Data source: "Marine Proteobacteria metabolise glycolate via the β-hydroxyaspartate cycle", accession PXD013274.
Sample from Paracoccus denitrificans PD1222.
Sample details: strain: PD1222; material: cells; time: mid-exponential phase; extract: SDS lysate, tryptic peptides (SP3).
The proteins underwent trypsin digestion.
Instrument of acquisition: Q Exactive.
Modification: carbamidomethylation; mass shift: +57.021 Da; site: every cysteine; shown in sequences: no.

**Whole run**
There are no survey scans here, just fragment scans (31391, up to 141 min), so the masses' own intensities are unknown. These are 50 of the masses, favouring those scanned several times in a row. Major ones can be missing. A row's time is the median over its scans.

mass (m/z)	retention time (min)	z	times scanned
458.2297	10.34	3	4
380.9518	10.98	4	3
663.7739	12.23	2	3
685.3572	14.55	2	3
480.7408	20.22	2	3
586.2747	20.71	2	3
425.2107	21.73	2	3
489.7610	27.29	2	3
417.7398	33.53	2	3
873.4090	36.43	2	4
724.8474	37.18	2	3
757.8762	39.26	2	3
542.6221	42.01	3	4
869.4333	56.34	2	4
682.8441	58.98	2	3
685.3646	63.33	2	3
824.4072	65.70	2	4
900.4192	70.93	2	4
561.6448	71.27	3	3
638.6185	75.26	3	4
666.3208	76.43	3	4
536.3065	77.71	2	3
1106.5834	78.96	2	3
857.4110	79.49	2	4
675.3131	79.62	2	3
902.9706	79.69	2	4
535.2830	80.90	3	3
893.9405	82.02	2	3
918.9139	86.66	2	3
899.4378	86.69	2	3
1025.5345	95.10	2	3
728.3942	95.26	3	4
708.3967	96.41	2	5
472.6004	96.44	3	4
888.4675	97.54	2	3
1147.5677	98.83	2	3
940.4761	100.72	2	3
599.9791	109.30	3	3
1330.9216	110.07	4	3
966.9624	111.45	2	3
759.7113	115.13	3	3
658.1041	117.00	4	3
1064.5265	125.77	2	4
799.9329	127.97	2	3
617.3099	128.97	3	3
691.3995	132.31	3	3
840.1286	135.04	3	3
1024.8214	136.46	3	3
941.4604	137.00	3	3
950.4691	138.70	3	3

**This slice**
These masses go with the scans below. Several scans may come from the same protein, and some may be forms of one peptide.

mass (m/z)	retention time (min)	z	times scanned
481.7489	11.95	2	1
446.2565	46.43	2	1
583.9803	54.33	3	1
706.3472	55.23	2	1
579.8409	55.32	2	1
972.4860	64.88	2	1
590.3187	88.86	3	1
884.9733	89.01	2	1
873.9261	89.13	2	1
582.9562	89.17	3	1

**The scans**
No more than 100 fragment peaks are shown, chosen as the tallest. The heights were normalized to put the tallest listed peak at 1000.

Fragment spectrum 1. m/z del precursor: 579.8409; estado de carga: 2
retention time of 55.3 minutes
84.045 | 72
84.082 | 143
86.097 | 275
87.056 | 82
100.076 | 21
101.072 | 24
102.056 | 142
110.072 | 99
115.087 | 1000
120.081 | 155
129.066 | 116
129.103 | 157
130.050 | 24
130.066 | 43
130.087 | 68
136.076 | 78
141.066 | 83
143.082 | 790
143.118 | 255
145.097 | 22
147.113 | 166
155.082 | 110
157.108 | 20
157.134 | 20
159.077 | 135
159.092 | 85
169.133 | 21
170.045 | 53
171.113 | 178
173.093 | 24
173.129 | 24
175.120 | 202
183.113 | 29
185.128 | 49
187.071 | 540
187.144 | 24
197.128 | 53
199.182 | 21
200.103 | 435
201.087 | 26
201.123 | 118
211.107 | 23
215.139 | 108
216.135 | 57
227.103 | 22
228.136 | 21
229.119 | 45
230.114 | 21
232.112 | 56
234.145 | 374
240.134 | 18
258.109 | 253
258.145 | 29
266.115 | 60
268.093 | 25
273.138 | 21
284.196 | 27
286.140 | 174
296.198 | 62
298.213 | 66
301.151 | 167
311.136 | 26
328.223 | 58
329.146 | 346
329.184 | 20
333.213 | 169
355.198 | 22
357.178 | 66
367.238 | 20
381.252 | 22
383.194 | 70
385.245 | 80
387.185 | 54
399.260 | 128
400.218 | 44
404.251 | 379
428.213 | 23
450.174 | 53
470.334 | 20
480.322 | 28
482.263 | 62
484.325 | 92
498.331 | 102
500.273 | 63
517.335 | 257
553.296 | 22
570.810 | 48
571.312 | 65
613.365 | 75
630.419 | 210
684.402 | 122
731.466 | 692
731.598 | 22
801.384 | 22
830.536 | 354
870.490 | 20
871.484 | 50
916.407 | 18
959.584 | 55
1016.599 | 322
Ions assigned:
147.113	y1 +K
234.145	y2 +S
333.213	y3 +V
404.251	y4 +A
517.335	y5 +I
630.419	y6 +L
731.466	y7 +T
830.536	y8 +V
959.584	y9 +E
1016.599	y10 +G
143.082	b2 +AA
200.103	b3 +G
329.146	b4 +E
428.213	b5 +V
129.103	y1-H2O
130.087	y1-NH3
216.135	y2-H2O
311.136	b4-H2O
115.087	a2
301.151	a4
400.218	a5
101.072	int AG-CO
129.066	int AG
143.118	int AV-CO
157.134	int IA-CO
159.077	int GE-CO
171.113	int AV
173.129	int VT-CO
183.113	int VT-H2O
185.128	int IA
187.071	int GE
187.144	int TL-CO
197.128	int TL-H2O
201.123	int VT
211.107	int EV-H2O
215.139	int TL
229.119	int EV
240.134	int AVS-H2O
258.109	int AGE
258.145	int AVS
284.196	int IAV
286.140	int GEV
298.213	int LIA
328.223	int TLI
357.178	int AGEV
387.185	int GEVT
399.260	int TLIA
84.045	immonium E-H2O
84.082	immonium K-NH3
86.097	immonium L/I
102.056	immonium E
Assignment: AAGEVTLIAVSK
Certainty: 0.99
Could also be: -
From: Pyridoxal phosphate homeostasis protein (Pden_2762, A1B5Q2)
Another precursor seems to contribute: ATNWAEPVIR, 2+, precursor 578.81. Ions: b2 173.093, y1 175.120, y4 484.325, y5 613.365, y6 684.402, y7 870.490

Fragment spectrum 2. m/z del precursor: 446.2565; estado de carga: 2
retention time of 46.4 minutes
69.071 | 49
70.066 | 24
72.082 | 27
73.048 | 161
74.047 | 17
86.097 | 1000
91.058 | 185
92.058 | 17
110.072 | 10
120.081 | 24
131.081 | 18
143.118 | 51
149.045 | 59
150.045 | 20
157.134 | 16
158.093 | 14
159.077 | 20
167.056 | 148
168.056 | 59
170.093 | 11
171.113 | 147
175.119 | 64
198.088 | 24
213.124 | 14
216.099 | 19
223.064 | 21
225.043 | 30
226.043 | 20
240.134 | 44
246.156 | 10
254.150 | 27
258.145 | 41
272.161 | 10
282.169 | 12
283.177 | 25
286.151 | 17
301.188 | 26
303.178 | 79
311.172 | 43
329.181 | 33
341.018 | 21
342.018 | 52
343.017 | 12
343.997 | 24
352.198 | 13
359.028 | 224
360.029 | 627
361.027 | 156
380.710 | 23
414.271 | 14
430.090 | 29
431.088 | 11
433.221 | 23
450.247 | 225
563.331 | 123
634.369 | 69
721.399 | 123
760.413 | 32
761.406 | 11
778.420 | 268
Ions assigned:
175.119	y1 +R
246.156	y2 +A
303.178	y3 +G
450.247	y4 +F
563.331	y5 +I
282.169	y5++
634.369	y6 +A
721.399	y7 +S
778.420	y8 +G
171.113	b2 +IG
258.145	b3 +S
329.181	b4 +A
158.093	y1-NH3
286.151	y3-NH3
433.221	y4-NH3
352.198	y7-H2O++
760.413	y8-H2O
380.710	y8-H2O++
240.134	b3-H2O
311.172	b4-H2O
143.118	a2
301.188	a4
131.081	int SA-CO
159.077	int SA
198.088	int GSA-H2O
216.099	int GSA
254.150	int SAI-H2O
272.161	int SAI
86.097	immonium L/I
120.081	immonium F
Assignment: IGSAIFGAR
Certainty: 0.99
Could also be: -
From: Pyridoxal phosphate homeostasis protein (Pden_2762, A1B5Q2)

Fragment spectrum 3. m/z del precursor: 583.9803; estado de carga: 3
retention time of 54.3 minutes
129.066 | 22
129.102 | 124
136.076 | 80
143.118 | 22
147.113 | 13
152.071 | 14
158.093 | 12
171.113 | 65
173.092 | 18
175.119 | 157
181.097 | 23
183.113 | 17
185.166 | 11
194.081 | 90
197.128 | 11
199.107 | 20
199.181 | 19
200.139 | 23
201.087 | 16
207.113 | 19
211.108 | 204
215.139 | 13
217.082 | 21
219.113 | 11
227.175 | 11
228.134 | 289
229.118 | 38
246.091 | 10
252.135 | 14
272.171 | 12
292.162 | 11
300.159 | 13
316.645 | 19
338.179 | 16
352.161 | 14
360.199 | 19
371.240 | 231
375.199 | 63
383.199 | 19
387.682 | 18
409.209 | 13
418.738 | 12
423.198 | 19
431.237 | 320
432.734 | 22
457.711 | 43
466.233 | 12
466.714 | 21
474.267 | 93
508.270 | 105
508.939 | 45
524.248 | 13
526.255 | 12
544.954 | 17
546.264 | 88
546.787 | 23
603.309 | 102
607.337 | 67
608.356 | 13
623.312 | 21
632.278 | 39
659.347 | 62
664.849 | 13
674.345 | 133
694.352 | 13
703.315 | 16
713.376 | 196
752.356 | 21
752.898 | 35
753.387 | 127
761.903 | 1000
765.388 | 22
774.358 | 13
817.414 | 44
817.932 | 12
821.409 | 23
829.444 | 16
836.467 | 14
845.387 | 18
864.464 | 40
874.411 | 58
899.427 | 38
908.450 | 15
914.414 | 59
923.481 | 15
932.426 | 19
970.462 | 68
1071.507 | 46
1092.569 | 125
Ions assigned:
175.119	y1 +R
360.199	y3 +GQ
431.237	y4 +A
546.264	y5 +D
659.347	y6 +L
607.337	y11++
664.849	y12++ +D
713.376	y13++ +P
761.903	y14++ +P
508.270	y14+++
228.134	b2 +VQ
158.093	y1-NH3
752.898	y14-H2O++
753.387	y14-NH3++
817.414	y15-NH3++
211.108	b2-NH3
338.179	b6-H2O++
200.139	a2
129.066	int AG
143.118	int AV-CO
171.113	int AV
173.092	int EA-CO
201.087	int EA
229.118	int VE
694.352	int PPDRVE
Assignment: VQPPDRVEAVLDAGQR
Certainty: 0.99
Could also be: -
From: Pyridoxal phosphate homeostasis protein (Pden_2762, A1B5Q2)
Another precursor seems to contribute: DEIHHAAASFAEVAER, 3+, precursor 584.95. Ions: y3 375.199, y4 474.267, y5 603.309, b5 632.278, y6 674.345, b6 703.315, b7 774.358, b8 845.387, y8 908.450, b9 932.426

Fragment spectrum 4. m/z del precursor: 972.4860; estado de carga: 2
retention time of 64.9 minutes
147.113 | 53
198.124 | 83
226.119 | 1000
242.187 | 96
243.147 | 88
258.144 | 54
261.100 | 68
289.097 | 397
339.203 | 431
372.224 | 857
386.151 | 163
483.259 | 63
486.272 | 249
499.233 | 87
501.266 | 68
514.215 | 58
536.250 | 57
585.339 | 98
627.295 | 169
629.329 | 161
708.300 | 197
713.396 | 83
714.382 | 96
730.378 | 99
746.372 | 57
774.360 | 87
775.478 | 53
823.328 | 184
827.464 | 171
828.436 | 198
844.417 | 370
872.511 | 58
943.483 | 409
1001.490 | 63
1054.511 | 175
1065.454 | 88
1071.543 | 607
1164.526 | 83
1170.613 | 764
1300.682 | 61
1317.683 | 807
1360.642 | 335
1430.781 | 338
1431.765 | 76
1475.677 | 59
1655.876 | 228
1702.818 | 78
Ions assigned:
147.113	y1 +K
372.224	y3 +PQ
501.266	y4 +E
629.329	y6 +GA
730.378	y7 +T
844.417	y8 +N
943.483	y9 +V
1071.543	y10 +Q
1170.613	y11 +V
1317.683	y12 +F
1430.781	y13 +L
1655.876	y15 +PQ
828.436	y15++
289.097	b3 +GAC
386.151	b4 +P
514.215	b5 +Q
627.295	b6 +L
774.360	b7 +F
1001.490	b9 +VQ
258.144	y2-NH3
483.259	y4-H2O
1054.511	y10-NH3
261.100	a3
746.372	a7
198.124	int PQ-CO
226.119	int PQ
339.203	int PQL
486.272	int PQLF
499.233	int CPQL
585.339	int PQLFV
713.396	int PQLFVQ
Assignment: GACPQLFVQVNTGAEPQK
Certainty: 0.99
Could also be: -
From: Pyridoxal phosphate homeostasis protein (Pden_2762, A1B5Q2)

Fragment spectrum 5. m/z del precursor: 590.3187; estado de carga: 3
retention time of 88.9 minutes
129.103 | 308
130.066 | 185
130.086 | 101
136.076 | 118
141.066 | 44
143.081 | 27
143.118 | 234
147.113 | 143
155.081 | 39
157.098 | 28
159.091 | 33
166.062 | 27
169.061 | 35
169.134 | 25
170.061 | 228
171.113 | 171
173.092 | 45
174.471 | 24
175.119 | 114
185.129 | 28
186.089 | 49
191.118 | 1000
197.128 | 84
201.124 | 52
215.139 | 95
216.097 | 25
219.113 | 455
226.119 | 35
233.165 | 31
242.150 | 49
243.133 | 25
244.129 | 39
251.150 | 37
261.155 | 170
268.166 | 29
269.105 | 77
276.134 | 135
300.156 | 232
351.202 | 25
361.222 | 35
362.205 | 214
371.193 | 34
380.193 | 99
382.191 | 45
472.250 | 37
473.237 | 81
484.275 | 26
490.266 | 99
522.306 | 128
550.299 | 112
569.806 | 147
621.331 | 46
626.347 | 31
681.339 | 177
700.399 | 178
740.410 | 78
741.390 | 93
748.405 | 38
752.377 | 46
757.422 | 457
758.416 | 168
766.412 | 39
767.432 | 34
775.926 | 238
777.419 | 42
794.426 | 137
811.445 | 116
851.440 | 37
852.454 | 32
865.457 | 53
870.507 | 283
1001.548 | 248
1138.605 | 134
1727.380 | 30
Ions assigned:
147.113	y1 +K
261.155	y2 +N
362.205	y3 +T
490.266	y4 +Q
700.399	y6 +PL
757.422	y7 +G
870.507	y8 +I
1001.548	y9 +M
1138.605	y10 +H
569.806	y10++
626.347	y11++ +L
775.926	y14++ +GIE
811.445	y15++ +A
219.113	b2 +FA
276.134	b3 +G
129.103	y1-H2O
130.086	y1-NH3
244.129	y2-NH3
173.092	y3-NH3++
472.250	y4-H2O
473.237	y4-NH3
191.118	a2
143.118	int GI-CO
155.081	int GP
171.113	int GI
215.139	int IE-CO
216.097	int TN
242.150	int LQ
243.133	int IE
251.150	int LH
268.166	int IGP
300.156	int GIE
371.193	int AGIE
380.193	int ELH
382.191	int LHM
Assignment: FAGIELHMIGPLQTNK
Certainty: 0.99
Could also be: -
From: Pyridoxal phosphate homeostasis protein (Pden_2762, A1B5Q2)

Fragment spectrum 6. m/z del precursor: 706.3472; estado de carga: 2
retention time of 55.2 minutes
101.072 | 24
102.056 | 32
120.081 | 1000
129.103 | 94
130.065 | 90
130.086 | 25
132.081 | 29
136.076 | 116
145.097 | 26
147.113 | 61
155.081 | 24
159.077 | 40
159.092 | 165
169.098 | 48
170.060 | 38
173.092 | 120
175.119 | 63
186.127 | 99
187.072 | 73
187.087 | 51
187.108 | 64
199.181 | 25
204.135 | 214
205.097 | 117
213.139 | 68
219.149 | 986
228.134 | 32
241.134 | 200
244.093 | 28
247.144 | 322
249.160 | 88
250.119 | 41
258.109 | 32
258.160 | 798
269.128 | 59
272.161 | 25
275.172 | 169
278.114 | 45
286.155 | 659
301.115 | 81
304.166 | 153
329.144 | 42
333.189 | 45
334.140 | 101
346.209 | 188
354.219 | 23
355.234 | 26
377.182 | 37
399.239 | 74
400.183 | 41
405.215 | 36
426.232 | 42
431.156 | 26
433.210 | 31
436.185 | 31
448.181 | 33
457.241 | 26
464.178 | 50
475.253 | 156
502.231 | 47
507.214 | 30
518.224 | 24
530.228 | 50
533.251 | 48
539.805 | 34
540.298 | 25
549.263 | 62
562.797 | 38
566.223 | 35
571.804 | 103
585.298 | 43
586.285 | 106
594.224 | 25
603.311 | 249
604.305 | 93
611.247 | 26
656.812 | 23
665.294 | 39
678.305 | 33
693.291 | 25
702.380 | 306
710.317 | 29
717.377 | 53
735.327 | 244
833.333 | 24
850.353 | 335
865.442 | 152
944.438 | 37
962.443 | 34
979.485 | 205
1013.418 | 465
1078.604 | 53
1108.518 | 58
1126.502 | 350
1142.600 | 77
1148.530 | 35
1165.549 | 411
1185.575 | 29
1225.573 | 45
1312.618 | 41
Ions assigned:
147.113	y1 +K
204.135	y2 +G
275.172	y3 +A
346.209	y4 +A
475.253	y5 +E
603.311	y6 +Q
702.380	y7 +V
865.442	y8 +Y
979.485	y9 +N
1108.518	y10 +E
1165.549	y11 +G
1312.618	y12 +F
656.812	y12++
247.144	b2 +VF
304.166	b3 +G
433.210	b4 +E
710.317	b6 +NY
129.103	y1-H2O
130.086	y1-NH3
187.108	y2-NH3
457.241	y5-H2O
585.298	y6-H2O
586.285	y6-NH3
1148.530	y11-NH3
286.155	b3-H2O
530.228	b5-NH3
693.291	b6-NH3
219.149	a2
405.215	a4
159.077	int GE-CO
187.072	int GE
205.097	int FG
228.134	int VQ
244.093	int EN
250.119	int NY-CO
258.109	int QE
278.114	int NY
301.115	int GEN
329.144	int QEA
334.140	int FGE
377.182	int NYV
400.183	int QEAA
448.181	int FGEN
464.178	int GENY
101.072	immonium Q
102.056	immonium E
120.081	immonium F
136.076	immonium Y
Assignment: VFGENYVQEAAGK
Certainty: 0.99
Could also be: -
From: Pyridoxal phosphate homeostasis protein (Pden_2762, A1B5Q2)

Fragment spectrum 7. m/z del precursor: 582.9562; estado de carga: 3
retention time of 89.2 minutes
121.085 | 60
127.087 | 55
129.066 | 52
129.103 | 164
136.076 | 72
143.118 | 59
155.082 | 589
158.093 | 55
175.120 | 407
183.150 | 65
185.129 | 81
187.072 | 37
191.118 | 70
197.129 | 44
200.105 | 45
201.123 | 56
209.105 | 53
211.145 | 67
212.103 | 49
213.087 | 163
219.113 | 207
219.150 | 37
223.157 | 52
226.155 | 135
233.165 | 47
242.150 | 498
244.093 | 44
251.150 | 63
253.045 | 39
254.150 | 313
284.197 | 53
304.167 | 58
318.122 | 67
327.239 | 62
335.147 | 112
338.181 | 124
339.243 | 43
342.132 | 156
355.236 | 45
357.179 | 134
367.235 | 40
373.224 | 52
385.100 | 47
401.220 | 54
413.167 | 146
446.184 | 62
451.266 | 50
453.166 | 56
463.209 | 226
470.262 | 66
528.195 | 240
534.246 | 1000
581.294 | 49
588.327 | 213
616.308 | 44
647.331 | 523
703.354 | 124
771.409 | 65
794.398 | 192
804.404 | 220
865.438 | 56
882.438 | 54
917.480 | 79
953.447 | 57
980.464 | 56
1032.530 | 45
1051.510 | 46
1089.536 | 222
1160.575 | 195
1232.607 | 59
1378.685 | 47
Ions assigned:
175.120	y1 +R
335.147	y2 +C
463.209	y3 +Q
534.246	y4 +A
647.331	y5 +I
794.398	y6 +F
865.438	y7 +A
980.464	y8 +D
1051.510	y9 +A
129.066	b2 +AG
242.150	b3 +I
355.236	b4 +L
158.093	y1-NH3
318.122	y2-NH3
446.184	y3-NH3
327.239	a4
284.197	int GIL
342.132	int PDE
413.167	int PDEA
528.195	int PDEAD
Assignment: AGILPDEADAFIAQCR
Certainty: 0.99
Could also be: -
From: Pyridoxal phosphate homeostasis protein (Pden_2762, A1B5Q2)

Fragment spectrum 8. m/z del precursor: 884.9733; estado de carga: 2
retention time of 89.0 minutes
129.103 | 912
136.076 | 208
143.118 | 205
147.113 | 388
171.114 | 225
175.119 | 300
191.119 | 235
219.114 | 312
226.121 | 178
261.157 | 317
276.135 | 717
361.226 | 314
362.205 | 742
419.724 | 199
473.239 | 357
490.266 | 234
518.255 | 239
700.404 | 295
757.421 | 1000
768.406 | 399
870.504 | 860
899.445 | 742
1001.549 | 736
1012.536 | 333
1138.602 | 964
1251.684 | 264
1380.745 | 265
Same neutral mass as scan 5, in a different charge state and at about the same time. Recurring here: scan 5's y2, y3, y4, y6, y7, y8, y9 and y10.
Ions assigned:
147.113	y1 +K
261.157	y2 +N
362.205	y3 +T
490.266	y4 +Q
700.404	y6 +PL
757.421	y7 +G
870.504	y8 +I
1001.549	y9 +M
1138.602	y10 +H
1251.684	y11 +L
1380.745	y12 +E
219.114	b2 +FA
276.135	b3 +G
518.255	b5 +IE
768.406	b7 +LH
899.445	b8 +M
1012.536	b9 +I
129.103	y1-H2O
473.239	y4-NH3
191.119	a2
143.118	int GI-CO
171.114	int GI
Assignment: FAGIELHMIGPLQTNK
Certainty: 0.99
Could also be: -
From: Pyridoxal phosphate homeostasis protein (Pden_2762, A1B5Q2)

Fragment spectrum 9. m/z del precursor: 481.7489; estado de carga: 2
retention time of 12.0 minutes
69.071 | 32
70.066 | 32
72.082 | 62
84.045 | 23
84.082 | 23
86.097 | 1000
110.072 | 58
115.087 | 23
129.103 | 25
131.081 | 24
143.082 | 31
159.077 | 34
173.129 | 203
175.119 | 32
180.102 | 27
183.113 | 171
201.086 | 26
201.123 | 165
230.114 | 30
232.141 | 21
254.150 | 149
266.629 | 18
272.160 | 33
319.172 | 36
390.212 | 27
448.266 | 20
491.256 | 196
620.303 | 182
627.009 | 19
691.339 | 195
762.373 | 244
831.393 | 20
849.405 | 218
Ions assigned:
175.119	y1 +R
232.141	y2 +G
319.172	y3 +S
390.212	y4 +A
491.256	y5 +T
620.303	y6 +E
691.339	y7 +A
762.373	y8 +A
849.405	y9 +S
201.123	b2 +IS
272.160	b3 +A
831.393	y9-H2O
183.113	b2-H2O
254.150	b3-H2O
173.129	a2
115.087	int AA-CO
131.081	int SA-CO
143.082	int AA
159.077	int SA
201.086	int AE
230.114	int SAA
84.045	immonium E-H2O
86.097	immonium L/I
Assignment: ISAAETASGR
Certainty: 0.99
Could also be: -
From: Pyridoxal phosphate homeostasis protein (Pden_2762, A1B5Q2)

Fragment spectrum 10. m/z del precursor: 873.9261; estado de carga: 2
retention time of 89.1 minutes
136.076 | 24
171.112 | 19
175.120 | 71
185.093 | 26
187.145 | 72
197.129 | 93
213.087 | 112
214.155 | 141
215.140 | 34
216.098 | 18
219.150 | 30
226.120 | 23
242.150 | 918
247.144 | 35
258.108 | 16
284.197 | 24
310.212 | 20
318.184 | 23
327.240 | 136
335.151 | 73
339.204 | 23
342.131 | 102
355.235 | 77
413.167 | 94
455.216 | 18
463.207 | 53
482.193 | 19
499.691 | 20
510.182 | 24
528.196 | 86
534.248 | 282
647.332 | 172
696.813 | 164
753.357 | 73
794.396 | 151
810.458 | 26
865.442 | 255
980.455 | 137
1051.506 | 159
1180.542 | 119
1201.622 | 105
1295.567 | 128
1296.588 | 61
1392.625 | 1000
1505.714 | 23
The same neutral mass as scan 7, in a different charge state and at about the same time. Recurring here: scan 7's y2, y3, y4, y5, y6, y7, y8 and y9.
Ions assigned:
175.120	y1 +R
335.151	y2 +C
463.207	y3 +Q
534.248	y4 +A
647.332	y5 +I
794.396	y6 +F
865.442	y7 +A
980.455	y8 +D
1051.506	y9 +A
1180.542	y10 +E
1295.567	y11 +D
1392.625	y12 +P
696.813	y12++
1505.714	y13 +L
753.357	y13++
242.150	b3 +AGI
355.235	b4 +L
214.155	a3
327.240	a4
171.112	int GI
185.093	int PD-CO
213.087	int PD
258.108	int ADA
284.197	int GIL
342.131	int PDE
413.167	int PDEA
455.216	int LPDE
528.196	int PDEAD
Assignment: AGILPDEADAFIAQCR
Certainty: 0.99
Could also be: -
From: Pyridoxal phosphate homeostasis protein (Pden_2762, A1B5Q2)

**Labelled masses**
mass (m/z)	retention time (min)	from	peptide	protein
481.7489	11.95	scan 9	ISAAETASGR	Pyridoxal phosphate homeostasis protein (A1B5Q2)
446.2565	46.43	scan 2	IGSAIFGAR	Pyridoxal phosphate homeostasis protein (A1B5Q2)
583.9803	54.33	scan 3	VQPPDRVEAVLDAGQR	Pyridoxal phosphate homeostasis protein (A1B5Q2)
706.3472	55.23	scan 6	VFGENYVQEAAGK	Pyridoxal phosphate homeostasis protein (A1B5Q2)
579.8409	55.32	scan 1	AAGEVTLIAVSK	Pyridoxal phosphate homeostasis protein (A1B5Q2)
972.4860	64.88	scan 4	GACPQLFVQVNTGAEPQK	Pyridoxal phosphate homeostasis protein (A1B5Q2)
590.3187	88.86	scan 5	FAGIELHMIGPLQTNK	Pyridoxal phosphate homeostasis protein (A1B5Q2)
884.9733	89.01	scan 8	FAGIELHMIGPLQTNK	Pyridoxal phosphate homeostasis protein (A1B5Q2)
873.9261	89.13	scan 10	AGILPDEADAFIAQCR	Pyridoxal phosphate homeostasis protein (A1B5Q2)
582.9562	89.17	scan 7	AGILPDEADAFIAQCR	Pyridoxal phosphate homeostasis protein (A1B5Q2)

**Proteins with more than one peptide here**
- Scans 1, 2, 3, 4, 5, 6, 7, 8, 9 and 10: 8 peptides of Pyridoxal phosphate homeostasis protein (Pden_2762, A1B5Q2). These scans cover residues 10-60, 68-83, 114-147 and 206-214 of its 217 residues.